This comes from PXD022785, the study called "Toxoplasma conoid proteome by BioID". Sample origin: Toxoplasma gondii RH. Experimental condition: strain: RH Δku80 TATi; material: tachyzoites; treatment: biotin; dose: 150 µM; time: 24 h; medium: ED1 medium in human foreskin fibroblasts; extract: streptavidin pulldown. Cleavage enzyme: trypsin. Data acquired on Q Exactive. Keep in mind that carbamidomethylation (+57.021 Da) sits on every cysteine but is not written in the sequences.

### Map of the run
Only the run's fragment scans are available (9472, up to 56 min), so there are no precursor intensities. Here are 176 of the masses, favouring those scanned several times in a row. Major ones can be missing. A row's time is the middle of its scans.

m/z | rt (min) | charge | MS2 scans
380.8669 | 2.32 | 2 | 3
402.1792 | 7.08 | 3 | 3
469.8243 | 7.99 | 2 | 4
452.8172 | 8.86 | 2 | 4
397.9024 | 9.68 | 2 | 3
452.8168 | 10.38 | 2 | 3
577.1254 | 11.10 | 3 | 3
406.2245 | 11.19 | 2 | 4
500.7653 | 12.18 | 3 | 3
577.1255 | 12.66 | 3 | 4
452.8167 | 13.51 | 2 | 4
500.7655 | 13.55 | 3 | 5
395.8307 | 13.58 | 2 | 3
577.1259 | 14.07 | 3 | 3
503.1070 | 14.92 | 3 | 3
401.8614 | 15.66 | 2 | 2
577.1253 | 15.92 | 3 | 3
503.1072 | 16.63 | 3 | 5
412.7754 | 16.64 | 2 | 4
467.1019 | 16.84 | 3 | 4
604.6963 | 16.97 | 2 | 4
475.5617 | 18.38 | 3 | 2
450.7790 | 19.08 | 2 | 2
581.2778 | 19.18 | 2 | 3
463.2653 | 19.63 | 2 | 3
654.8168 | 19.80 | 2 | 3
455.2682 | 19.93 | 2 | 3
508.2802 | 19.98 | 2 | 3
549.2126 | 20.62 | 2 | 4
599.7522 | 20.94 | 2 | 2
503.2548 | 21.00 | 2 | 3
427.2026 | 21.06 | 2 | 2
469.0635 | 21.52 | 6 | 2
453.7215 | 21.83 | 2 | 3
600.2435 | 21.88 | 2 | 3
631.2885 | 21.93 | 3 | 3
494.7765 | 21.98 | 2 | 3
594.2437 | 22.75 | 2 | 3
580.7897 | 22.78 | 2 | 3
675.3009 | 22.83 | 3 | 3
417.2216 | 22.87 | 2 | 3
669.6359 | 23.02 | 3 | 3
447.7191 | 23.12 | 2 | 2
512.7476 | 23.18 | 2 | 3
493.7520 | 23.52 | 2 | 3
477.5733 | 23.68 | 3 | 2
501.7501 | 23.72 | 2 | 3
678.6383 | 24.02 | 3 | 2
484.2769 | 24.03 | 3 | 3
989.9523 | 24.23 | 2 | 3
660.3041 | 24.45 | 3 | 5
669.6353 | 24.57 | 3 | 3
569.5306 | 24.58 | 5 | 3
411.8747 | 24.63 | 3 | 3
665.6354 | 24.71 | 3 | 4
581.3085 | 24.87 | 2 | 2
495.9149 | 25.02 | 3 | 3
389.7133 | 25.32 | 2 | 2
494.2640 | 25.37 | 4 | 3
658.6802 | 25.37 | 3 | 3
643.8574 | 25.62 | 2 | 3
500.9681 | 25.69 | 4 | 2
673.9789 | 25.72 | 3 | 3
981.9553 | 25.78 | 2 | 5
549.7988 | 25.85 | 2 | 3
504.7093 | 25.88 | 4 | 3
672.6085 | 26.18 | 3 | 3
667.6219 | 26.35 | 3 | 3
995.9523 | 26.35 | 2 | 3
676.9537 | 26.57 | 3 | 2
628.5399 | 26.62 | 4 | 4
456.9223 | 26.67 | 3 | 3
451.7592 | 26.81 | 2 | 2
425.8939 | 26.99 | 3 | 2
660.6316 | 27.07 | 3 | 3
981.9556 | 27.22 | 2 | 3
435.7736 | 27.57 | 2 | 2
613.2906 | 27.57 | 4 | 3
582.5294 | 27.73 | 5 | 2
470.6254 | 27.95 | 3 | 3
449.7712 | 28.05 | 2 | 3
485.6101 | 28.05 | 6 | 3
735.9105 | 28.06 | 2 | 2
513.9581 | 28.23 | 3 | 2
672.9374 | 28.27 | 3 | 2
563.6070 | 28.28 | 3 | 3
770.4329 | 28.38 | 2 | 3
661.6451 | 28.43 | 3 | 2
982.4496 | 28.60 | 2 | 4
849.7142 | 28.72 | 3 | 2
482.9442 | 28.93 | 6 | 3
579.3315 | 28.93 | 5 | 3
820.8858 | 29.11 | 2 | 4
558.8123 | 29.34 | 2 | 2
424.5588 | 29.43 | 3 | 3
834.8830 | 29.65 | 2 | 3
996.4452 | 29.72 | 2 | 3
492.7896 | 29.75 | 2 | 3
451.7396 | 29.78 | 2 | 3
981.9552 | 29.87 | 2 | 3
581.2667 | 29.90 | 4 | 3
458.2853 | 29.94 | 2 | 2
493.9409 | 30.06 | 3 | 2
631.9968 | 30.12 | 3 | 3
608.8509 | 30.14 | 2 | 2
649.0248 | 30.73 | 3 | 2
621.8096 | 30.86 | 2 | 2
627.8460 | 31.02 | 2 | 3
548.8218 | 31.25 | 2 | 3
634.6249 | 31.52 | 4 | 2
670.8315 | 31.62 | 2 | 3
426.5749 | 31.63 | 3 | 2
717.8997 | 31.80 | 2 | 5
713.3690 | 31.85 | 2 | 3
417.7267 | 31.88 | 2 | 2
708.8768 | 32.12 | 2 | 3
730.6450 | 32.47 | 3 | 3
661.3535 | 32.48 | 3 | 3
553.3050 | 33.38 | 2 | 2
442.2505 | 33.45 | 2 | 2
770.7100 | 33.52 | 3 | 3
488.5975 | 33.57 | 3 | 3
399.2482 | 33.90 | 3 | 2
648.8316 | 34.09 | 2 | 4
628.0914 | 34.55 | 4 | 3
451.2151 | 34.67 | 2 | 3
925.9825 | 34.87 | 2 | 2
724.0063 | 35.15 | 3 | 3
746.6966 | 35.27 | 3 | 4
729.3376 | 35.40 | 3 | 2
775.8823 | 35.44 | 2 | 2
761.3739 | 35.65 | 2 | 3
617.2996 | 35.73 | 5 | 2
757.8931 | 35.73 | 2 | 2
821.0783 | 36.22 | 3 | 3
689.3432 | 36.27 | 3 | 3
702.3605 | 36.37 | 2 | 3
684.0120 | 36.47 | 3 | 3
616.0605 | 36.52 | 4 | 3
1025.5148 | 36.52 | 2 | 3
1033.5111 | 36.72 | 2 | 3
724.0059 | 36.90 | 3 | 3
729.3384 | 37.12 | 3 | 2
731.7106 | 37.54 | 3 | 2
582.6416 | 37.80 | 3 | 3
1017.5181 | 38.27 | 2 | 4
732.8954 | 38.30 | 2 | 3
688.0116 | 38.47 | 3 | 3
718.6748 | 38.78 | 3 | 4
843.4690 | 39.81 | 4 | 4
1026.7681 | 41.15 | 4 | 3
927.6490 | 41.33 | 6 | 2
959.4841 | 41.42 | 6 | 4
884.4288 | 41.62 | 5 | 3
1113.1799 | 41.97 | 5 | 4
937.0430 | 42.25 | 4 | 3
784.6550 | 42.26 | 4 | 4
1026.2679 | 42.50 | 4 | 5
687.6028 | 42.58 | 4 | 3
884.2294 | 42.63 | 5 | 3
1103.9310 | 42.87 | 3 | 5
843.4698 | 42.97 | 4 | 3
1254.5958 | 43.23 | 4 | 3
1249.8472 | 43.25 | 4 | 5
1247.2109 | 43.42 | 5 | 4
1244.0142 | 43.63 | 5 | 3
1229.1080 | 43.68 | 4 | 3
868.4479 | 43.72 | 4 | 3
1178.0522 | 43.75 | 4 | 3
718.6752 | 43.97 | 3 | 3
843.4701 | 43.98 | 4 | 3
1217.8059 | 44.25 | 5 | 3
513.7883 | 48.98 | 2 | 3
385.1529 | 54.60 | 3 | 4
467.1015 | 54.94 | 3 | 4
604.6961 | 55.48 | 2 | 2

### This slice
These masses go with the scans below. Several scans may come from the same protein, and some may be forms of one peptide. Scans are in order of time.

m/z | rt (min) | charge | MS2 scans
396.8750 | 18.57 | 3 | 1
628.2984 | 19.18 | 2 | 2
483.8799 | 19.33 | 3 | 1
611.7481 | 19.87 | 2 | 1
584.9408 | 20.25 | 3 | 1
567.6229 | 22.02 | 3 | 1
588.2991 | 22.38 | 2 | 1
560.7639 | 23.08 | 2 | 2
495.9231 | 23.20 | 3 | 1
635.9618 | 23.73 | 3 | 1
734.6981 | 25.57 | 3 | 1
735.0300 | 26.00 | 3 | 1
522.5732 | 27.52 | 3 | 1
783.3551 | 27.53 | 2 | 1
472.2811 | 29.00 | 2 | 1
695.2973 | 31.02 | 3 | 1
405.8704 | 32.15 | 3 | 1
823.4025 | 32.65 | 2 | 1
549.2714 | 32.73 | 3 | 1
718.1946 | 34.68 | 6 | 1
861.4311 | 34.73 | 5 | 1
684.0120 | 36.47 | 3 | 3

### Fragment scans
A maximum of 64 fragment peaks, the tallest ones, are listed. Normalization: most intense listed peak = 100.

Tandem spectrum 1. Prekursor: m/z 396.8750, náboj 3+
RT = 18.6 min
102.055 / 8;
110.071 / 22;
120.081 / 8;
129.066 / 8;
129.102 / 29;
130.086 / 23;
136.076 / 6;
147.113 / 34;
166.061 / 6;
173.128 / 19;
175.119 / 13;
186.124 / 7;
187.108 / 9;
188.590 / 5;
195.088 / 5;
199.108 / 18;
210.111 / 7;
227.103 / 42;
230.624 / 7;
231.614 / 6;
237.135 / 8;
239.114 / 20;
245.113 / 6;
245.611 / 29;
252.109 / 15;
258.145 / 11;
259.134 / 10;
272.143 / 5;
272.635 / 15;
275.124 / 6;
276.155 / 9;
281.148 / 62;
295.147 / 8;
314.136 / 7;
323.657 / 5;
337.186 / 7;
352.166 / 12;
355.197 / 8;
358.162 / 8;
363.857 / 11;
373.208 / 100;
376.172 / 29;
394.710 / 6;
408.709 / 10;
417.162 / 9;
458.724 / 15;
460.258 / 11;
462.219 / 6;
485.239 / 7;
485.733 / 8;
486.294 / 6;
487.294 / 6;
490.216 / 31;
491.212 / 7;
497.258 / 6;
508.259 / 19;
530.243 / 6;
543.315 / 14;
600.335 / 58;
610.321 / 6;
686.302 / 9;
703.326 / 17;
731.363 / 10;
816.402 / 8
Peak identities:
| m/z | ion |
|---|---|
| 147.11 | y1 |
| 276.16 | y2 |
| 373.21 | y3 |
| 187.11 | y3 2+ |
| 486.29 | y4 |
| 543.32 | y5 |
| 600.34 | y6 |
| 239.11 | b2 |
| 376.17 | b3 |
| 188.59 | b3 2+ |
| 490.22 | b4 |
| 245.61 | b4 2+ |
| 295.15 | b5 2+ |
| 323.66 | b6 2+ |
| 703.33 | b7 |
| 352.17 | b7 2+ |
| 408.71 | b8 2+ |
| 129.10 | y1-H2O |
| 130.09 | y1-NH3 |
| 258.15 | y2-H2O |
| 355.20 | y3-H2O |
| 358.16 | b3-H2O |
| 686.30 | b7-NH3 |
| 462.22 | a4 |
| 199.11 | PE-CO internal |
| 227.10 | PE internal |
| 252.11 | HN internal |
| 275.12 | HH internal |
| 102.06 | imm. E |
| 110.07 | imm. H |
Sequence: THHNVGGLPEK, probability 99%
Protein: GMP synthase [glutamine-hydrolyzing] (BN1205_025130, A0A0F7UX22)

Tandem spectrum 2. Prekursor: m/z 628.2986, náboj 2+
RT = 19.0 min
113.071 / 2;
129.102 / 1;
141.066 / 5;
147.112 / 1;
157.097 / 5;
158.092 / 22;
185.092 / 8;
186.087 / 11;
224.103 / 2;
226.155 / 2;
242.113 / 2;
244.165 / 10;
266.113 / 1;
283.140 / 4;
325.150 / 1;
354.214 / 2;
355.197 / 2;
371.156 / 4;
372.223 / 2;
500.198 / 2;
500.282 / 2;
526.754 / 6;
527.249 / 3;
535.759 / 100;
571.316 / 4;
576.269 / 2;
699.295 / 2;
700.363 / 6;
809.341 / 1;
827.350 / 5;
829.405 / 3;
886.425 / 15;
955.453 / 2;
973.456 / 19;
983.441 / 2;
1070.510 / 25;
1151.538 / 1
Peak identities:
| m/z | ion |
|---|---|
| 147.11 | y1 |
| 244.17 | y2 |
| 372.22 | y3 |
| 500.28 | y4 |
| 571.32 | y5 |
| 700.36 | y6 |
| 829.41 | y7 |
| 886.43 | y8 |
| 973.46 | y9 |
| 1070.51 | y10 |
| 535.76 | y10 2+ |
| 186.09 | b2 |
| 283.14 | b3 |
| 129.10 | y1-H2O |
| 226.16 | y2-H2O |
| 354.21 | y3-H2O |
| 355.20 | y3-NH3 |
| 955.45 | y9-H2O |
| 526.75 | y10-H2O 2+ |
| 527.25 | y10-NH3 2+ |
| 266.11 | b3-NH3 |
| 158.09 | a2 |
| 157.10 | PS-CO internal |
| 185.09 | PS internal |
| 224.10 | PSG-H2O internal |
| 242.11 | PSG internal |
| 371.16 | PSGE internal |
| 500.20 | PSGEE internal |
Sequence: NAPSGEEAQQPK, probability 99%
Protein: Inner membrane complex protein 22 (BN1205_101440, B6K9S7)

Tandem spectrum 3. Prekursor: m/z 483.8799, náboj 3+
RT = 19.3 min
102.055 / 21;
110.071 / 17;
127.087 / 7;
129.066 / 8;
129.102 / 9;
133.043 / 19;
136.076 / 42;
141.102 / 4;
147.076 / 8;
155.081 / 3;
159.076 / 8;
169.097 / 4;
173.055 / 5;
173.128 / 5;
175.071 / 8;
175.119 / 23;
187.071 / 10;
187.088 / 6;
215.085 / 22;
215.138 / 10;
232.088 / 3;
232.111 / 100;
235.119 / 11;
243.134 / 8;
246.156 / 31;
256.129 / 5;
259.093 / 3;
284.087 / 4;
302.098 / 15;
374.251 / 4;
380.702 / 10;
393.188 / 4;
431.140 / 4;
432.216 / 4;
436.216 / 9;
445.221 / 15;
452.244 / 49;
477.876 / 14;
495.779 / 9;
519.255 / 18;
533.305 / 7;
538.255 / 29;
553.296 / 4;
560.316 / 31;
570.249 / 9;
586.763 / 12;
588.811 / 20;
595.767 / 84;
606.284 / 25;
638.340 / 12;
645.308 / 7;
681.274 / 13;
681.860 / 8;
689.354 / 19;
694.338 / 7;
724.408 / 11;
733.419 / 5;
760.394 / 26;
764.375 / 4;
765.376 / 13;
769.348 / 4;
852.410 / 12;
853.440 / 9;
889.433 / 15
Peak identities:
| m/z | ion |
|---|---|
| 175.12 | y1 |
| 246.16 | y2 |
| 374.25 | y3 |
| 560.32 | y5 |
| 689.35 | y6 |
| 760.39 | y7 |
| 380.70 | y7 2+ |
| 889.43 | y8 |
| 445.22 | y8 2+ |
| 538.26 | y10 2+ |
| 595.77 | y11 2+ |
| 645.31 | y12 2+ |
| 436.22 | y8-H2O 2+ |
| 586.76 | y11-H2O 2+ |
| 133.04 | a1 |
| 232.11 | a2 |
| 477.88 | precursor-H2O 3+ |
| 159.08 | GE-CO internal |
| 173.06 | DG internal |
| 187.07 | GE internal |
| 259.09 | EE internal |
| 284.09 | DGE-H2O internal |
| 302.10 | DGE internal |
| 431.14 | DGEE internal |
| 102.06 | imm. E |
Sequence: CVDGEEAEGEKAR, probability 99%
Protein: GMP synthase [glutamine-hydrolyzing] (BN1205_025130, A0A0F7UX22)

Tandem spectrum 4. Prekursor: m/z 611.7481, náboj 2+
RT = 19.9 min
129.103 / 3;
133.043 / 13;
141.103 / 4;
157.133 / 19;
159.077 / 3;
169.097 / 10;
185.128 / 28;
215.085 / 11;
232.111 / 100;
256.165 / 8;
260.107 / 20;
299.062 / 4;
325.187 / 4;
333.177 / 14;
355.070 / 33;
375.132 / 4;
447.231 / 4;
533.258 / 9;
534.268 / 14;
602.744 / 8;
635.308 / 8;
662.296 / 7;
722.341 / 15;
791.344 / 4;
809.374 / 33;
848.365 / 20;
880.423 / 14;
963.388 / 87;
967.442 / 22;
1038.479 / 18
Compared with scan 3, this peptide measures about 227.14 Da lighter. Shifted by that mass: that scan's y5 to 333.18 (y3 here), y7 to 533.26 (y5 here), y8 to 662.30 (y6 here).
Peak identities:
| m/z | ion |
|---|---|
| 333.18 | y3 |
| 533.26 | y5 |
| 662.30 | y6 |
| 791.34 | y7 |
| 848.37 | y8 |
| 963.39 | y9 |
| 260.11 | b2 |
| 375.13 | b3 |
| 129.10 | y1-H2O |
| 133.04 | a1 |
| 232.11 | a2 |
| 602.74 | precursor-H2O 2+ |
Sequence: CVDGEEAEGEK, probability 99%
Protein: GMP synthase [glutamine-hydrolyzing] (BN1205_025130, A0A0F7UX22)

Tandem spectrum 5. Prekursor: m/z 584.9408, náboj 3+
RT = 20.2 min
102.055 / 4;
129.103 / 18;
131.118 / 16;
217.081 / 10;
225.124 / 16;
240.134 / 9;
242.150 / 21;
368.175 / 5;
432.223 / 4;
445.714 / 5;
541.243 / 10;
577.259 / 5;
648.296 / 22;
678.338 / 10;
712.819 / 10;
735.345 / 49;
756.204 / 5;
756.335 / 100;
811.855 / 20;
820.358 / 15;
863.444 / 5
Peak identities:
| m/z | ion |
|---|---|
| 735.35 | y7 |
| 368.18 | y7 2+ |
| 863.44 | y8 |
| 432.22 | y8 2+ |
| 648.30 | y12 2+ |
| 712.82 | y13 2+ |
| 756.34 | y14 2+ |
| 820.36 | y15 2+ |
| 242.15 | b2 |
| 811.86 | y15-NH3 2+ |
| 225.12 | b2-NH3 |
| 217.08 | SE internal |
| 102.06 | imm. E |
Sequence: IQSESSEEKPSGSMTR, probability 90%
Protein: Transcription elongation factor SPT6 (BN1205_092990, B6K9Y2)

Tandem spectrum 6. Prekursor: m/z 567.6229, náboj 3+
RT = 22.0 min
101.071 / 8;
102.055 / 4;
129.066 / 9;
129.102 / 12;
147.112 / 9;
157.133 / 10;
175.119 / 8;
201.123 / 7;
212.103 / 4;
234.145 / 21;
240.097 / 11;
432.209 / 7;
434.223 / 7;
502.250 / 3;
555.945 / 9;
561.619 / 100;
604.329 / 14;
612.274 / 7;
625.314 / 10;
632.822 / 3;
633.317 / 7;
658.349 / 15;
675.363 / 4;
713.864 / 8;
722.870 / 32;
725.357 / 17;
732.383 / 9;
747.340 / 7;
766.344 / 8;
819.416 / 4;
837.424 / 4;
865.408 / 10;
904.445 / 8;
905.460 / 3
Peak identities:
| m/z | ion |
|---|---|
| 147.11 | y1 |
| 234.15 | y2 |
| 434.22 | y4 |
| 604.33 | y6 |
| 675.36 | y7 |
| 732.38 | y8 |
| 819.42 | y9 |
| 658.35 | y14 2+ |
| 722.87 | y15 2+ |
| 129.10 | y1-H2O |
| 713.86 | y15-H2O 2+ |
| 240.10 | b2-NH3 |
| 612.27 | b5-NH3 |
| 766.34 | b7-NH3 |
| 865.41 | b8-NH3 |
| 625.31 | b13-H2O 2+ |
| 725.36 | b15-H2O 2+ |
| 101.07 | a1 |
| 561.62 | precursor-H2O 3+ |
| 129.07 | GA internal |
| 102.06 | imm. E |
Sequence: QQESRPGVSGAGLAESK, probability 99%
Protein: Uncharacterized protein (BN1205_006250, B6KGM1)

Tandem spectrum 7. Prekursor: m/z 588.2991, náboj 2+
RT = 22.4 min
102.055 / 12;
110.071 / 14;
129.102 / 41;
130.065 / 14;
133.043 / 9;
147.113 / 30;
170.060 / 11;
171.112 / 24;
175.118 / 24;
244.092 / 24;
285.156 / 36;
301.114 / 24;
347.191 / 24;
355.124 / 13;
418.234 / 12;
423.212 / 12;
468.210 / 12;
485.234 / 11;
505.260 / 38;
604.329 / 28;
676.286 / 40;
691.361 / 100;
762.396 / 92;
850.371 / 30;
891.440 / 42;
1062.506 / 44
Peak identities:
| m/z | ion |
|---|---|
| 147.11 | y1 |
| 347.19 | y3 |
| 505.26 | y5 |
| 604.33 | y6 |
| 691.36 | y7 |
| 762.40 | y8 |
| 891.44 | y9 |
| 1062.51 | y11 |
| 171.11 | b2 |
| 285.16 | b3 |
| 485.23 | b5 |
| 129.10 | y1-H2O |
| 468.21 | b5-NH3 |
| 244.09 | NE internal |
| 301.11 | GNE internal |
| 102.06 | imm. E |
Sequence: LGNEASVSAAEK, probability 99%
Protein: RING-type E3 ubiquitin transferase (BN1205_079755, V5BD48)

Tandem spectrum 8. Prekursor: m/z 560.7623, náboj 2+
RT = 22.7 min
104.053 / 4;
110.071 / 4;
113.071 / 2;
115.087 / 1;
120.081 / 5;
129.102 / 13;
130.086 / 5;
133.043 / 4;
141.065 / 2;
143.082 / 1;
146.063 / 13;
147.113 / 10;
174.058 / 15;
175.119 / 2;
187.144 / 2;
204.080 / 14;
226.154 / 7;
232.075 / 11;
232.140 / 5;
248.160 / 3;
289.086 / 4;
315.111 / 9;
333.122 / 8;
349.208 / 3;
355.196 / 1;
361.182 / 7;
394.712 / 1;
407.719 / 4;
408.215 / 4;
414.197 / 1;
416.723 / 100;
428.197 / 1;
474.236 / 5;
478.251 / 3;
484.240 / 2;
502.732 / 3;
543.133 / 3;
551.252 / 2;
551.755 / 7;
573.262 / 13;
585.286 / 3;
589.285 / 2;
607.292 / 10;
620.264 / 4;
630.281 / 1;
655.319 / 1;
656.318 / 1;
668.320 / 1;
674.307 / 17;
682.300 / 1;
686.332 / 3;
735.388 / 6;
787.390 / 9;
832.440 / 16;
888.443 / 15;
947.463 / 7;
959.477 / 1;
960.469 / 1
Peak identities:
| m/z | ion |
|---|---|
| 147.11 | y1 |
| 248.16 | y2 |
| 349.21 | y3 |
| 478.25 | y4 |
| 607.29 | y5 |
| 735.39 | y6 |
| 832.44 | y7 |
| 416.72 | y7 2+ |
| 947.46 | y8 |
| 474.24 | y8 2+ |
| 174.06 | b1 |
| 289.09 | b2 |
| 129.10 | y1-H2O |
| 130.09 | y1-NH3 |
| 589.29 | y5-H2O |
| 407.72 | y7-H2O 2+ |
| 146.06 | a1 |
| 551.76 | precursor-H2O 2+ |
| 226.15 | PK internal |
| 355.20 | PKE internal |
| 484.24 | PKEE internal |
| 585.29 | PKEET internal |
| 686.33 | PKEETT internal |
| 104.05 | imm. M |
Sequence: [Acetyl]-MDPKEETTK, probability 99%
Protein: Inner membrane complex protein 22 (BN1205_101440, B6K9S7)

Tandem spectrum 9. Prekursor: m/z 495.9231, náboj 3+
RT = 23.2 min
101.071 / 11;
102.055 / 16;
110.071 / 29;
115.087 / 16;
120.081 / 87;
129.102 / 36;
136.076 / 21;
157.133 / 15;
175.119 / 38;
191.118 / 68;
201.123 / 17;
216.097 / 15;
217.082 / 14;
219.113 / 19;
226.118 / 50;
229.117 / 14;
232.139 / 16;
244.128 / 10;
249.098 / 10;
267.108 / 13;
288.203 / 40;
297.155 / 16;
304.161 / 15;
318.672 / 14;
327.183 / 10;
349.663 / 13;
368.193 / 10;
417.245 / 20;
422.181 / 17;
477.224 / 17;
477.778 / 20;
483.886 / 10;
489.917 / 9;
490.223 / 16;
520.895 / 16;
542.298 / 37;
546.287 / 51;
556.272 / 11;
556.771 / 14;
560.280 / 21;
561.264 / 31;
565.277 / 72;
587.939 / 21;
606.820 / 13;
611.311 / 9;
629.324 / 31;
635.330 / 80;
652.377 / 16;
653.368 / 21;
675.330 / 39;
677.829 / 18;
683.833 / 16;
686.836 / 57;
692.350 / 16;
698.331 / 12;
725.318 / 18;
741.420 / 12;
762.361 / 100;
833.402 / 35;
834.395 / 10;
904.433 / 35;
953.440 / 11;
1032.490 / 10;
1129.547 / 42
Peak identities:
| m/z | ion |
|---|---|
| 175.12 | y1 |
| 288.20 | y2 |
| 417.25 | y3 |
| 546.29 | y4 |
| 675.33 | y5 |
| 762.36 | y6 |
| 833.40 | y7 |
| 904.43 | y8 |
| 1032.49 | y9 |
| 1129.55 | y10 |
| 565.28 | y10 2+ |
| 629.32 | y11 2+ |
| 686.84 | y12 2+ |
| 229.12 | b2 |
| 327.18 | b6 2+ |
| 556.27 | y10-H2O 2+ |
| 677.83 | y12-H2O 2+ |
| 318.67 | b6-NH3 2+ |
| 201.12 | a2 |
| 489.92 | precursor-H2O 3+ |
| 217.08 | SE internal |
| 226.12 | PQ internal |
| 244.13 | DK internal |
| 297.16 | PQA internal |
| 368.19 | PQAA internal |
| 101.07 | imm. Q |
| 102.06 | imm. E |
| 556.77 | y10-H2O 2+ M+1 |
Sequence: IDKPQAASEEELR, probability 99%
Protein: Putative small GTP-binding protein sar1 (BN1205_030830, B9PZP3)

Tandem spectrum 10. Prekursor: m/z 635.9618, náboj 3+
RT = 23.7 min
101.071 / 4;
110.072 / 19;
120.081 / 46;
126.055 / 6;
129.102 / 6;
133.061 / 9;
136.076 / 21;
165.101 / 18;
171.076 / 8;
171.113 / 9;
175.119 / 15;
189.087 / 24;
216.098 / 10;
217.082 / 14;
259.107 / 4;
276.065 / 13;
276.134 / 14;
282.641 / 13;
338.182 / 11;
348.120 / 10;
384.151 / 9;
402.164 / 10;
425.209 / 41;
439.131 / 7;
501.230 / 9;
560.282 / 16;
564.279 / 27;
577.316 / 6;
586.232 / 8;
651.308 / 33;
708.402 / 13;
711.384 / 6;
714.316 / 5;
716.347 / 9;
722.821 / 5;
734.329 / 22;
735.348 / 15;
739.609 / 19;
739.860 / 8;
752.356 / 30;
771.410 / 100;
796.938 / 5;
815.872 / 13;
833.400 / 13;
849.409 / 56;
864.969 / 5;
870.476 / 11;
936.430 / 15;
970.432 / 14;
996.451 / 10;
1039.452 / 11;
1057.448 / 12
Peak identities:
| m/z | ion |
|---|---|
| 175.12 | y1 |
| 338.18 | y2 |
| 564.28 | y4 |
| 282.64 | y4 2+ |
| 651.31 | y5 |
| 752.36 | y6 |
| 849.41 | y7 |
| 425.21 | y7 2+ |
| 936.43 | y8 |
| 722.82 | y13 2+ |
| 815.87 | y15 2+ |
| 276.13 | b2 |
| 714.32 | b6 |
| 970.43 | b9 |
| 259.11 | b2-NH3 |
| 1039.45 | b10-H2O |
| 171.08 | TS-H2O internal |
| 189.09 | TS internal |
| 216.10 | QS internal |
| 101.07 | imm. Q |
| 110.07 | imm. H |
| 120.08 | imm. F |
| 136.08 | imm. Y |
Sequence: FQSVHDQGASPTSPEYR, probability 99%
Protein: RING-type E3 ubiquitin transferase (BN1205_079755, V5BD48)

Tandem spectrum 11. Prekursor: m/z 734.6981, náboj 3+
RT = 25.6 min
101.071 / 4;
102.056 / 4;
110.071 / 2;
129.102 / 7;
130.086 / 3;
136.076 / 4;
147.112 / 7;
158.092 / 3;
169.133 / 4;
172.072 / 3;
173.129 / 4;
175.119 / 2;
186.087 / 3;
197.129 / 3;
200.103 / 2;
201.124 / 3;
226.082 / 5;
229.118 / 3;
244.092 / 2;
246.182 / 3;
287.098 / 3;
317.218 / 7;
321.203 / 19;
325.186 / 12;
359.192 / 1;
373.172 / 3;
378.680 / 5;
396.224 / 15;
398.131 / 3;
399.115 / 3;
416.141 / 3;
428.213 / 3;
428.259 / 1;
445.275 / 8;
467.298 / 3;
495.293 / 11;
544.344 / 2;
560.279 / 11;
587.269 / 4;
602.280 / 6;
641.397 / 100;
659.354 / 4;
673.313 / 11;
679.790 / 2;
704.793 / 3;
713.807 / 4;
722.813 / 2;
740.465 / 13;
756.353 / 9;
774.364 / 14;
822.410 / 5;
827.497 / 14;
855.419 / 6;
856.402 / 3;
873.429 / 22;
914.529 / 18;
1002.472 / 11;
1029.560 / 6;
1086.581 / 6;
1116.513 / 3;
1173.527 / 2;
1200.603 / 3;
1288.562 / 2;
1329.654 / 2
Peak identities:
| m/z | ion |
|---|---|
| 147.11 | y1 |
| 246.18 | y2 |
| 317.22 | y3 |
| 445.28 | y4 |
| 544.34 | y5 |
| 641.40 | y6 |
| 321.20 | y6 2+ |
| 740.47 | y7 |
| 827.50 | y8 |
| 914.53 | y9 |
| 1029.56 | y10 |
| 1086.58 | y11 |
| 1329.65 | y13 |
| 373.17 | b3 |
| 602.28 | b5 |
| 673.31 | b6 |
| 774.36 | b7 |
| 873.43 | b8 |
| 1002.47 | b9 |
| 1116.51 | b10 |
| 1173.53 | b11 |
| 587.27 | b11 2+ |
| 1288.56 | b12 |
| 129.10 | y1-H2O |
| 130.09 | y1-NH3 |
| 756.35 | b7-H2O |
| 378.68 | b7-H2O 2+ |
| 855.42 | b8-H2O |
| 856.40 | b8-NH3 |
| 428.21 | b8-H2O 2+ |
| 679.79 | b13-NH3 2+ |
| 722.81 | b14-H2O 2+ |
| 169.13 | VP-CO internal |
| 172.07 | NG internal |
| 173.13 | TV-CO internal |
| 197.13 | VP internal |
| 200.10 | QA internal |
| 201.12 | TV internal |
| 226.08 | EN-H2O internal |
| 229.12 | VE internal |
| 244.09 | EN internal |
| 287.10 | NGD internal |
| 325.19 | PVQ internal |
| 396.22 | PVQA internal |
| 416.14 | ENGD internal |
| 495.29 | PVQAV internal |
| 101.07 | imm. Q |
| 102.06 | imm. E |
Sequence: KDETQATVENGDSSVPVQAVK, probability 99%
Protein: Inner membrane complex protein 22 (BN1205_101440, B6K9S7)

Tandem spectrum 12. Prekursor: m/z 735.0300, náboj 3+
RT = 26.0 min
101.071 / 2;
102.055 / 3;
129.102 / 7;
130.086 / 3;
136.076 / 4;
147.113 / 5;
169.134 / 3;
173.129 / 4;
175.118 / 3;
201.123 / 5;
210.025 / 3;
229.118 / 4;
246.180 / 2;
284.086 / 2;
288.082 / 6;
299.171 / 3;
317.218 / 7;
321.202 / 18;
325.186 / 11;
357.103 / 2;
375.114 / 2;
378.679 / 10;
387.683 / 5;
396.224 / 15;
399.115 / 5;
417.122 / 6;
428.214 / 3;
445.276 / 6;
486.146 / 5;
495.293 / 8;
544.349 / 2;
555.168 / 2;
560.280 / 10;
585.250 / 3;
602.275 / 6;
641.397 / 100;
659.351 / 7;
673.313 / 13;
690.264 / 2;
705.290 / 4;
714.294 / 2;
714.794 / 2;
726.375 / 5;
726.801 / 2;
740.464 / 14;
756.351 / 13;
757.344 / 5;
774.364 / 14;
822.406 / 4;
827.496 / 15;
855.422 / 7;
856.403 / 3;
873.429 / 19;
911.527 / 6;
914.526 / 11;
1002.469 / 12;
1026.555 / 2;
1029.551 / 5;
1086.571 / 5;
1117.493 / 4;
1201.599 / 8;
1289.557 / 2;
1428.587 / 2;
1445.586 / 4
Compared with scan 11, the neutral mass is about 1.00 Da heavier. Shared peaks include scan 11's y5, y6, y6 2+, y7, y8, y9, y10 and y11. Moved by the same mass: that scan's b10 to 1117.49, b12 to 1289.56.
Peak identities:
| m/z | ion |
|---|---|
| 147.11 | y1 |
| 246.18 | y2 |
| 317.22 | y3 |
| 445.28 | y4 |
| 544.35 | y5 |
| 641.40 | y6 |
| 321.20 | y6 2+ |
| 740.46 | y7 |
| 827.50 | y8 |
| 914.53 | y9 |
| 1029.55 | y10 |
| 1086.57 | y11 |
| 1201.60 | y12 |
| 602.28 | b5 |
| 673.31 | b6 |
| 774.36 | b7 |
| 387.68 | b7 2+ |
| 873.43 | b8 |
| 1002.47 | b9 |
| 1117.49 | b10 |
| 1289.56 | b12 |
| 129.10 | y1-H2O |
| 130.09 | y1-NH3 |
| 585.25 | b5-NH3 |
| 756.35 | b7-H2O |
| 757.34 | b7-NH3 |
| 378.68 | b7-H2O 2+ |
| 855.42 | b8-H2O |
| 856.40 | b8-NH3 |
| 428.21 | b8-H2O 2+ |
| 1445.59 | b14-H2O |
| 173.13 | TV-CO internal |
| 201.12 | TV internal |
| 229.12 | VE internal |
| 288.08 | N[Deamidated]GD internal |
| 299.17 | VQA internal |
| 325.19 | PVQ internal |
| 375.11 | N[Deamidated]GDS internal |
| 396.22 | PVQA internal |
| 417.12 | EN[Deamidated]GD internal |
| 495.29 | PVQAV internal |
| 101.07 | imm. Q |
| 102.06 | imm. E |
Sequence: KDETQATVEN[Deamidated]GDSSVPVQAVK, probability 99%
Protein: Inner membrane complex protein 22 (BN1205_101440, B6K9S7)

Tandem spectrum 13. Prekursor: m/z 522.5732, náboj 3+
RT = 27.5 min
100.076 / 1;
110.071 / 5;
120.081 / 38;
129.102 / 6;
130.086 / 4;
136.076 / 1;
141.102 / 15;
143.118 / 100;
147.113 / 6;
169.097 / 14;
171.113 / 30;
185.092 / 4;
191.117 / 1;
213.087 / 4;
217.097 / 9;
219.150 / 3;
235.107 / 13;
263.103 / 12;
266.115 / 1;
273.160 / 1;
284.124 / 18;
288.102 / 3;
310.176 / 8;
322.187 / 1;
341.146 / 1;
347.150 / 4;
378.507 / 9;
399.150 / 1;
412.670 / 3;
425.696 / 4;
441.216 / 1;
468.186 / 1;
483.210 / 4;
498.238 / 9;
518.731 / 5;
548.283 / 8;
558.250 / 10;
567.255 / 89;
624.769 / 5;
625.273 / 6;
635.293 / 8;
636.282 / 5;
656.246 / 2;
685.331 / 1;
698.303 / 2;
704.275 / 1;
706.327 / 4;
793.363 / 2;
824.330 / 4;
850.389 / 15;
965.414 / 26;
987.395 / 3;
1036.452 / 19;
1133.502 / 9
Peak identities:
| m/z | ion |
|---|---|
| 147.11 | y1 |
| 310.18 | y2 |
| 441.22 | y3 |
| 498.24 | y4 |
| 635.29 | y5 |
| 706.33 | y6 |
| 793.36 | y7 |
| 850.39 | y8 |
| 425.70 | y8 2+ |
| 965.41 | y9 |
| 483.21 | y9 2+ |
| 1036.45 | y10 |
| 518.73 | y10 2+ |
| 1133.50 | y11 |
| 567.26 | y11 2+ |
| 624.77 | y12 2+ |
| 698.30 | y13 2+ |
| 171.11 | b2 |
| 129.10 | y1-H2O |
| 130.09 | y1-NH3 |
| 558.25 | y11-H2O 2+ |
| 143.12 | a2 |
| 141.10 | PA-CO internal |
| 169.10 | PA internal |
| 185.09 | DP-CO internal |
| 213.09 | DP internal |
| 235.11 | FD-CO internal |
| 263.10 | FD internal |
| 284.12 | DPA internal |
| 341.15 | PADG internal |
| 399.15 | DPAD internal |
| 110.07 | imm. H |
| 120.08 | imm. F |
| 136.08 | imm. Y |
| 625.27 | y12 2+ M+1 |
Sequence: AVFDPADGSAHGMYK, probability 99%
Protein: Inner membrane complex protein 22 (BN1205_101440, B6K9S7)

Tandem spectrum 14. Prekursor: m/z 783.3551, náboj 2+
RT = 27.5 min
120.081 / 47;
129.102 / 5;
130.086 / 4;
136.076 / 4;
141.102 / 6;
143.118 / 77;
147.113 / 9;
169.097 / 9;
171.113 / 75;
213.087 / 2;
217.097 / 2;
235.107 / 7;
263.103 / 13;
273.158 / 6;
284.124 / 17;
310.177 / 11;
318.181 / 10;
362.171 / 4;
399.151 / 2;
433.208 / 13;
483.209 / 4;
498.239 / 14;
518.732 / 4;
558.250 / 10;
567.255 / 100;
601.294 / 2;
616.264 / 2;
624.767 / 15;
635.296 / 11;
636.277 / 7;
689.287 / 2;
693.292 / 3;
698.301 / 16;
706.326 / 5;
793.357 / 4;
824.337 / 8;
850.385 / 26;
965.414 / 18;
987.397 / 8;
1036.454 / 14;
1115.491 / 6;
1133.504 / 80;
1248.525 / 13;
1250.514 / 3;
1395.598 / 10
The same neutral mass as scan 13, in a different charge state and at about the same time. Recurring here: that scan's y9, y9 2+, y10, y10 2+, y11, y11 2+, y12 2+ and y13 2+.
Peak identities:
| m/z | ion |
|---|---|
| 147.11 | y1 |
| 310.18 | y2 |
| 498.24 | y4 |
| 635.30 | y5 |
| 706.33 | y6 |
| 793.36 | y7 |
| 850.39 | y8 |
| 965.41 | y9 |
| 483.21 | y9 2+ |
| 1036.45 | y10 |
| 518.73 | y10 2+ |
| 1133.50 | y11 |
| 567.26 | y11 2+ |
| 1248.53 | y12 |
| 624.77 | y12 2+ |
| 1395.60 | y13 |
| 698.30 | y13 2+ |
| 171.11 | b2 |
| 318.18 | b3 |
| 433.21 | b4 |
| 601.29 | b6 |
| 129.10 | y1-H2O |
| 130.09 | y1-NH3 |
| 1115.49 | y11-H2O |
| 558.25 | y11-H2O 2+ |
| 616.26 | y12-NH3 2+ |
| 689.29 | y13-H2O 2+ |
| 143.12 | a2 |
| 141.10 | PA-CO internal |
| 169.10 | PA internal |
| 213.09 | DP internal |
| 235.11 | FD-CO internal |
| 263.10 | FD internal |
| 284.12 | DPA internal |
| 362.17 | VFD internal |
| 399.15 | DPAD internal |
| 120.08 | imm. F |
| 136.08 | imm. Y |
Sequence: AVFDPADGSAHGMYK, probability 99%
Protein: Inner membrane complex protein 22 (BN1205_101440, B6K9S7)

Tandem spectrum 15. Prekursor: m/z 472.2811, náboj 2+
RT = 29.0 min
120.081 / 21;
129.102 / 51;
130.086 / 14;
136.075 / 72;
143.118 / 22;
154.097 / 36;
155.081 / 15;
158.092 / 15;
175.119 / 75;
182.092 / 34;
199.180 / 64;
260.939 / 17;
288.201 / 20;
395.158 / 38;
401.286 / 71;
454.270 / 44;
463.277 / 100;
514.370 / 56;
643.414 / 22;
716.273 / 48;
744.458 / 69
Peak identities:
| m/z | ion |
|---|---|
| 175.12 | y1 |
| 288.20 | y2 |
| 401.29 | y3 |
| 514.37 | y4 |
| 643.41 | y5 |
| 744.46 | y6 |
| 158.09 | y1-NH3 |
| 182.09 | b2-H2O |
| 463.28 | precursor-H2O 2+ |
Sequence: QATEILLR, probability 99%
Protein: Importin-alpha re-exporter, putative (BN1205_056990, A0A125YW03)

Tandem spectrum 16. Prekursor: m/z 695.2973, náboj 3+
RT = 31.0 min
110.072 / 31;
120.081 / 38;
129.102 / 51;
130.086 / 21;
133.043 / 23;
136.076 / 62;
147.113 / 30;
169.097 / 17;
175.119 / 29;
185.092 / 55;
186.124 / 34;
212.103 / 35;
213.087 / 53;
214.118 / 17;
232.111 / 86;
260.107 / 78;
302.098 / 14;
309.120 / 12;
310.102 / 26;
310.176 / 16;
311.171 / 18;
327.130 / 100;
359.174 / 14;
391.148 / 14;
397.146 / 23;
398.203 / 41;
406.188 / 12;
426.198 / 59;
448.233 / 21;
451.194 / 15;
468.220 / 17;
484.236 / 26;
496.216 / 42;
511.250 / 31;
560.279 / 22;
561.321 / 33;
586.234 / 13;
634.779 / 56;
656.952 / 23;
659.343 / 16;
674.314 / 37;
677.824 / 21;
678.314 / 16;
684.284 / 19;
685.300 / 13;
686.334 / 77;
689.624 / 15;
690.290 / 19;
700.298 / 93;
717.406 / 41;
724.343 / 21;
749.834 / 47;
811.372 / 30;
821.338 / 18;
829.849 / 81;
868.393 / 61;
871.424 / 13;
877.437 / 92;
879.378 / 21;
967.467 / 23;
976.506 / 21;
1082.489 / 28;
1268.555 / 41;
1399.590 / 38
Peak identities:
| m/z | ion |
|---|---|
| 147.11 | y1 |
| 310.18 | y2 |
| 511.25 | y5 |
| 674.31 | y6 |
| 811.37 | y7 |
| 406.19 | y7 2+ |
| 868.39 | y8 |
| 967.47 | y9 |
| 484.24 | y9 2+ |
| 1082.49 | y10 |
| 1268.56 | y12 |
| 634.78 | y12 2+ |
| 1399.59 | y13 |
| 700.30 | y13 2+ |
| 749.83 | y14 2+ |
| 829.85 | y15 2+ |
| 879.38 | y16 2+ |
| 656.95 | y18 3+ |
| 213.09 | b2 |
| 327.13 | b3 |
| 426.20 | b4 |
| 586.23 | b5 |
| 685.30 | b6 |
| 129.10 | y1-H2O |
| 130.09 | y1-NH3 |
| 821.34 | y15-NH3 2+ |
| 309.12 | b3-H2O |
| 310.10 | b3-NH3 |
| 185.09 | a2 |
| 398.20 | a4 |
| 689.62 | precursor-NH3 3+ |
| 186.12 | NV-CO internal |
| 212.10 | PN internal |
| 214.12 | NV internal |
| 232.11 | VC-CO internal |
| 260.11 | VC internal |
| 302.10 | GED internal |
| 311.17 | PNV internal |
| 359.17 | VCV internal |
| 391.15 | CVM internal |
| 110.07 | imm. H |
| 133.04 | imm. C(cam) |
| 136.08 | imm. Y |
Sequence: DPNVCVMGEDVGHYGGSYK, probability 99%
Protein: Pyruvate dehydrogenase E1 beta subunit,putative (BN1205_019750, B9Q6G0)

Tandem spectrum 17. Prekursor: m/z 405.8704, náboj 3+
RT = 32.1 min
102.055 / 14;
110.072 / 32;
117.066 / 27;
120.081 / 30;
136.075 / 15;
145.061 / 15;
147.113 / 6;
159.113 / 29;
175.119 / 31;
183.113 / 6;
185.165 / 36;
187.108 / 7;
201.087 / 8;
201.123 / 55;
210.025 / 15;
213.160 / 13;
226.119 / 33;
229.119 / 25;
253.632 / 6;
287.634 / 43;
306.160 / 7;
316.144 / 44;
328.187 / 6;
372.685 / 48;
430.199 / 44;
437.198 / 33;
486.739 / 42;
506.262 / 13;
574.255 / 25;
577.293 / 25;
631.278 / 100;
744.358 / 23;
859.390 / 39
Peak identities:
| m/z | ion |
|---|---|
| 175.12 | y1 |
| 306.16 | y2 |
| 437.20 | y3 |
| 574.26 | y4 |
| 287.63 | y4 2+ |
| 631.28 | y5 |
| 316.14 | y5 2+ |
| 744.36 | y6 |
| 372.69 | y6 2+ |
| 859.39 | y7 |
| 430.20 | y7 2+ |
| 486.74 | y8 2+ |
| 145.06 | b2 |
| 226.12 | b3-H2O |
| 117.07 | a2 |
| 159.11 | SV-CO internal |
| 185.17 | VL-CO internal |
| 187.11 | SV internal |
| 201.12 | LD-CO internal |
| 213.16 | VL internal |
| 229.12 | LD internal |
| 328.19 | VLD internal |
| 110.07 | imm. H |
Sequence: GSVLDIGHMMR, probability 99%
Protein: Uncharacterized protein (BN1205_006250, B6KGM1)

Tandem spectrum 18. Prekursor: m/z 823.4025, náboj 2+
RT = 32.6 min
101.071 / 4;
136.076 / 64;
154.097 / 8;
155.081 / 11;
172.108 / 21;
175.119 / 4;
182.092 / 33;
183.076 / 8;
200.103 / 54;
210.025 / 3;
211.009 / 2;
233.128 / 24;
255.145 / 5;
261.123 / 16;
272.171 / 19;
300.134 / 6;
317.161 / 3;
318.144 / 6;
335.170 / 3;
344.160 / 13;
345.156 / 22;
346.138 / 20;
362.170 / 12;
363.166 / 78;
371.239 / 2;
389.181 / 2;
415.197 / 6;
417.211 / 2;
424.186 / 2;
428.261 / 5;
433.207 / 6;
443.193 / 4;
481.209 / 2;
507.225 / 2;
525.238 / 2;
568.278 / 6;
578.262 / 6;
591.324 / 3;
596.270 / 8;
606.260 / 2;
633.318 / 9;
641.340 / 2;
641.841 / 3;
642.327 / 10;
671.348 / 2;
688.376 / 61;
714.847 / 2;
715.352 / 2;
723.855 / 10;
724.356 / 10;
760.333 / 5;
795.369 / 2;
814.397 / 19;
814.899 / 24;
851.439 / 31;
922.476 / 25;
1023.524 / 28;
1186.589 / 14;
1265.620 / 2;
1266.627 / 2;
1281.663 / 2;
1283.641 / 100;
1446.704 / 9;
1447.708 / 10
Peak identities:
| m/z | ion |
|---|---|
| 175.12 | y1 |
| 272.17 | y2 |
| 371.24 | y3 |
| 428.26 | y4 |
| 591.32 | y5 |
| 688.38 | y6 |
| 851.44 | y7 |
| 922.48 | y8 |
| 1023.52 | y9 |
| 1186.59 | y10 |
| 1283.64 | y11 |
| 642.33 | y11 2+ |
| 1446.70 | y12 |
| 723.86 | y12 2+ |
| 200.10 | b2 |
| 363.17 | b3 |
| 795.37 | b7 |
| 255.15 | y2-NH3 |
| 671.35 | y6-NH3 |
| 1265.62 | y11-H2O |
| 633.32 | y11-H2O 2+ |
| 714.85 | y12-H2O 2+ |
| 182.09 | b2-H2O |
| 183.08 | b2-NH3 |
| 345.16 | b3-H2O |
| 346.14 | b3-NH3 |
| 443.19 | b4-NH3 |
| 606.26 | b5-NH3 |
| 101.07 | a1 |
| 172.11 | a2 |
| 335.17 | a3 |
| 814.40 | precursor-H2O 2+ |
| 233.13 | YP-CO internal |
| 261.12 | YP internal |
| 318.14 | PYG internal |
| 344.16 | PYT-H2O internal |
| 362.17 | PYT internal |
| 417.21 | PYGV internal |
| 424.19 | YPY internal |
| 433.21 | PYTA internal |
| 481.21 | YPYG internal |
| 596.27 | PYTAY internal |
| 136.08 | imm. Y |
| 715.35 | y12-H2O 2+ M+1 |
| 724.36 | y12 2+ M+1 |
| 814.90 | precursor-H2O 2+ M+1 |
| 1266.63 | y11-H2O M+1 |
| 1447.71 | y12 M+1 |
Sequence: QAYPYTAYPYGVPR, probability 99%
Protein: Inner membrane complex protein 22 (BN1205_101440, B6K9S7)

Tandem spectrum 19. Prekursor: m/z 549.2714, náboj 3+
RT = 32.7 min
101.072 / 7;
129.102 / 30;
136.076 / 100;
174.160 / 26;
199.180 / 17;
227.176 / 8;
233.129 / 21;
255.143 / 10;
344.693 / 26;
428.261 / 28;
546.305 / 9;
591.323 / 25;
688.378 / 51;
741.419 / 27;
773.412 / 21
The same neutral mass as scan 18, in a different charge state and at about the same time. Shared peaks include scan 18's y4, y5 and y6.
Peak identities:
| m/z | ion |
|---|---|
| 428.26 | y4 |
| 591.32 | y5 |
| 688.38 | y6 |
| 344.69 | y6 2+ |
| 255.14 | y2-NH3 |
| 101.07 | a1 |
| 136.08 | imm. Y |
Sequence: QAYPYTAYPYGVPR, probability 60%
Protein: Inner membrane complex protein 22 (BN1205_101440, B6K9S7), if the peptide is right

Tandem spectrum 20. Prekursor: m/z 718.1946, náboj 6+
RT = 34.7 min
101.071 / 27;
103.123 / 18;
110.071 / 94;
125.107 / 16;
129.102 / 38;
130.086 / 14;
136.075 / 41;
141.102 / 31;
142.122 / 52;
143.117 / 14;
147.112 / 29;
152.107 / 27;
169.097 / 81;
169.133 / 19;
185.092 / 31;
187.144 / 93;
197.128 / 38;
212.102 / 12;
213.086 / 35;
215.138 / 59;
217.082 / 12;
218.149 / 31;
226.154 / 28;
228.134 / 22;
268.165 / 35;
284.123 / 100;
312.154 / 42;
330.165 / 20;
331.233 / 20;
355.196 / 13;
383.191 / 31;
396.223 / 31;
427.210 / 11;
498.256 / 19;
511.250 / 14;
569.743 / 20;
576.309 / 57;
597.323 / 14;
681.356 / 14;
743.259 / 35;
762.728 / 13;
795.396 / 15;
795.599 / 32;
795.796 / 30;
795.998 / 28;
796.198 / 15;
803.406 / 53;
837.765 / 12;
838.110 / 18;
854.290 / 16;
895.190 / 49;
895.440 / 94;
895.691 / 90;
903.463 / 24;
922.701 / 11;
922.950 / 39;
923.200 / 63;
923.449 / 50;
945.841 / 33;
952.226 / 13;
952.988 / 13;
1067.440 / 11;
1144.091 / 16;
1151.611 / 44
Peak identities:
| m/z | ion |
|---|---|
| 147.11 | y1 |
| 218.15 | y2 |
| 331.23 | y3 |
| 1151.61 | y10 |
| 576.31 | y10 2+ |
| 803.41 | y14 2+ |
| 903.46 | y16 2+ |
| 681.36 | y18 3+ |
| 762.73 | y20 3+ |
| 945.84 | y25 3+ |
| 215.14 | b2 |
| 330.17 | b3 |
| 498.26 | b5 |
| 597.32 | b6 |
| 129.10 | y1-H2O |
| 130.09 | y1-NH3 |
| 197.13 | b2-H2O |
| 312.15 | b3-H2O |
| 187.14 | a2 |
| 268.17 | PAV internal |
| 284.12 | DPA internal |
| 355.20 | SLPG internal |
| 383.19 | DPAV internal |
| 396.22 | PAVQ internal |
| 743.26 | PYDDHD internal |
| 101.07 | imm. Q |
| 110.07 | imm. H |
| 136.08 | imm. Y |
Sequence: LTDPAVQPYDDHDPNLPKPFHVSLPGYHPSLCTYVLAK via the M+2 peak, probability 85%
Protein: Inner membrane complex protein 22 (BN1205_101440, B6K9S7)

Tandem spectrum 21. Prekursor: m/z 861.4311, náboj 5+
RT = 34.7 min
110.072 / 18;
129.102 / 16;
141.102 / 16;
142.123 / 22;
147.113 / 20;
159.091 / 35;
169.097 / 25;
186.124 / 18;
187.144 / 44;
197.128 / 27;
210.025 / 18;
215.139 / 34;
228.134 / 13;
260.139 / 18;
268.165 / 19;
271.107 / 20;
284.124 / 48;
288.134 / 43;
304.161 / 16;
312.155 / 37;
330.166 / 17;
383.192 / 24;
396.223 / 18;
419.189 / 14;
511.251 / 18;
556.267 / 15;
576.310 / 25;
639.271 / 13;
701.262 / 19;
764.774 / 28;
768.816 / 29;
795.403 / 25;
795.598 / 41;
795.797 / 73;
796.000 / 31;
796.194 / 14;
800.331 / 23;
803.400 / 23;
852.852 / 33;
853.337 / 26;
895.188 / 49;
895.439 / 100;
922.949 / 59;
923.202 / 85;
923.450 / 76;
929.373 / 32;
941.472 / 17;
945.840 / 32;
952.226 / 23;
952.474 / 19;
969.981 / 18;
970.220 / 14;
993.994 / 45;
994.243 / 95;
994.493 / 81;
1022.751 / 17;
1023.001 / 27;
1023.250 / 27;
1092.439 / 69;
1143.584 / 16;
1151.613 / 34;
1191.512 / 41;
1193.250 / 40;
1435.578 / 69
Peak identities:
| m/z | ion |
|---|---|
| 147.11 | y1 |
| 1151.61 | y10 |
| 576.31 | y10 2+ |
| 803.40 | y14 2+ |
| 1143.58 | y20 2+ |
| 945.84 | y25 3+ |
| 1193.25 | y31 3+ |
| 795.40 | y35 5+ |
| 215.14 | b2 |
| 330.17 | b3 |
| 129.10 | y1-H2O |
| 197.13 | b2-H2O |
| 312.16 | b3-H2O |
| 187.14 | a2 |
| 110.07 | imm. H |
| 795.60 | y35 5+ M+1 |
| 795.80 | y35 5+ M+2 |
| 796.00 | y35 5+ M+3 |
Sequence: LTDPAVQPYDDHDPNLPKPFHVSLPGYHPSLCTYVLAK via the M+1 peak, probability 55%
Protein: Inner membrane complex protein 22 (BN1205_101440, B6K9S7), if the peptide is right

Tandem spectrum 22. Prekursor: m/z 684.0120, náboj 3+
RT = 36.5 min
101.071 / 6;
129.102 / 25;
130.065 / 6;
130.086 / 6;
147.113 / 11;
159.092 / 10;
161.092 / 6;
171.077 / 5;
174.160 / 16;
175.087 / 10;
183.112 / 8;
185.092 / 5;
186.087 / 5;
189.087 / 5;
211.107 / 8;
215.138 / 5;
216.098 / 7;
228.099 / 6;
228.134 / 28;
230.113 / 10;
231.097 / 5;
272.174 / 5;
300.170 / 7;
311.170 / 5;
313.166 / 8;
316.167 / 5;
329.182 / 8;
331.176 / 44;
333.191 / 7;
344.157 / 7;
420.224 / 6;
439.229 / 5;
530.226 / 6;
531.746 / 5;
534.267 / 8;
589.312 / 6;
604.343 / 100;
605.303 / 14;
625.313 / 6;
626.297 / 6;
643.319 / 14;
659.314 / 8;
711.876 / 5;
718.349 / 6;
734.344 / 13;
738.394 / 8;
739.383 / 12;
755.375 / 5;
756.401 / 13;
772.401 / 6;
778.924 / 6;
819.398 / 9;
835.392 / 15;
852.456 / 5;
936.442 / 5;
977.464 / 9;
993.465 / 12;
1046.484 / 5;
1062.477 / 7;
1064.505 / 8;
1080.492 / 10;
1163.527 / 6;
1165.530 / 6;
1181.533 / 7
Peak identities:
| m/z | ion |
|---|---|
| 272.17 | y2 |
| 625.31 | y5 |
| 738.39 | y6 |
| 420.22 | y7 2+ |
| 711.88 | y14 2+ |
Sequence: SDVATPGVSSAAAPTLTHDPR, probability 60%
Protein: Helicase conserved C-terminal domain-containing protein (BN1205_006180, V5BF78), if the peptide is right

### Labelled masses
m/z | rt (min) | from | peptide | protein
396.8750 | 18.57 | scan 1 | THHNVGGLPEK | GMP synthase [glutamine-hydrolyzing] (A0A0F7UX22)
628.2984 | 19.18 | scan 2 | NAPSGEEAQQPK | Inner membrane complex protein 22 (B6K9S7)
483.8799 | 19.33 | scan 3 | CVDGEEAEGEKAR | GMP synthase [glutamine-hydrolyzing] (A0A0F7UX22)
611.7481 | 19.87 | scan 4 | CVDGEEAEGEK | GMP synthase [glutamine-hydrolyzing] (A0A0F7UX22)
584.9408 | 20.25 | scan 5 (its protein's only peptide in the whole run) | IQSESSEEKPSGSMTR | Transcription elongation factor SPT6 (B6K9Y2) (rests on one peptide)
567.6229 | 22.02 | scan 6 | QQESRPGVSGAGLAESK | Uncharacterized protein (B6KGM1)
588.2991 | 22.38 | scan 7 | LGNEASVSAAEK | RING-type E3 ubiquitin transferase (V5BD48)
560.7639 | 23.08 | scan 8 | [Acetyl]-MDPKEETTK | Inner membrane complex protein 22 (B6K9S7)
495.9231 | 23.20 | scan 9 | IDKPQAASEEELR | Putative small GTP-binding protein sar1 (B9PZP3)
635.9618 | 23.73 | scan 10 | FQSVHDQGASPTSPEYR | RING-type E3 ubiquitin transferase (V5BD48)
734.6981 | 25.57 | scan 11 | KDETQATVENGDSSVPVQAVK | Inner membrane complex protein 22 (B6K9S7)
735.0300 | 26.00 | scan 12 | KDETQATVEN[Deamidated]GDSSVPVQAVK | Inner membrane complex protein 22 (B6K9S7)
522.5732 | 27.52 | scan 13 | AVFDPADGSAHGMYK | Inner membrane complex protein 22 (B6K9S7)
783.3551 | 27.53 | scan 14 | AVFDPADGSAHGMYK | Inner membrane complex protein 22 (B6K9S7)
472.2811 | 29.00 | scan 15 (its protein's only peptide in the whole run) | QATEILLR | Importin-alpha re-exporter, putative (A0A125YW03) (rests on one peptide)
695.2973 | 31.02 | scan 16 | DPNVCVMGEDVGHYGGSYK | Pyruvate dehydrogenase E1 beta subunit,putative (B9Q6G0)
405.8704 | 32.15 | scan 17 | GSVLDIGHMMR | Uncharacterized protein (B6KGM1)
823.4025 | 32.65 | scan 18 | QAYPYTAYPYGVPR | Inner membrane complex protein 22 (B6K9S7)
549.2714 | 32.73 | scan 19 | QAYPYTAYPYGVPR (uncertain) | Inner membrane complex protein 22 (B6K9S7), if the peptide is right
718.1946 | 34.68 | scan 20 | LTDPAVQPYDDHDPNLPKPFHVSLPGYHPSLCTYVLAK via the M+2 peak | Inner membrane complex protein 22 (B6K9S7)
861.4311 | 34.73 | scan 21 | LTDPAVQPYDDHDPNLPKPFHVSLPGYHPSLCTYVLAK via the M+1 peak (uncertain) | Inner membrane complex protein 22 (B6K9S7), if the peptide is right
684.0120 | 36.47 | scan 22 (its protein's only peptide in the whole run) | SDVATPGVSSAAAPTLTHDPR (uncertain) | Helicase conserved C-terminal domain-containing protein (V5BF78), if the peptide is right (rests on one peptide)

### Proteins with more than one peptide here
- Scans 1, 3 and 4: 3 peptides of GMP synthase [glutamine-hydrolyzing] (BN1205_025130, A0A0F7UX22). These scans cover residues 155-167 and 429-439 of its 598 residues.
- Scans 2, 8, 11, 12, 13, 14, 18 and 20: 6 peptides of Inner membrane complex protein 22 (BN1205_101440, B6K9S7). These scans cover residues 1-42, 121-158 and 214-242 of its 243 residues. Scans 19 and 21 may belong here too.
- Scans 6 and 17: 2 peptides of Uncharacterized protein (BN1205_006250, B6KGM1). These scans cover residues 36-52 and 403-413 of its 416 residues.
- Scans 7 and 10: 2 peptides of RING-type E3 ubiquitin transferase (BN1205_079755, V5BD48). These scans cover residues 432-443 and 487-503 of its 1088 residues.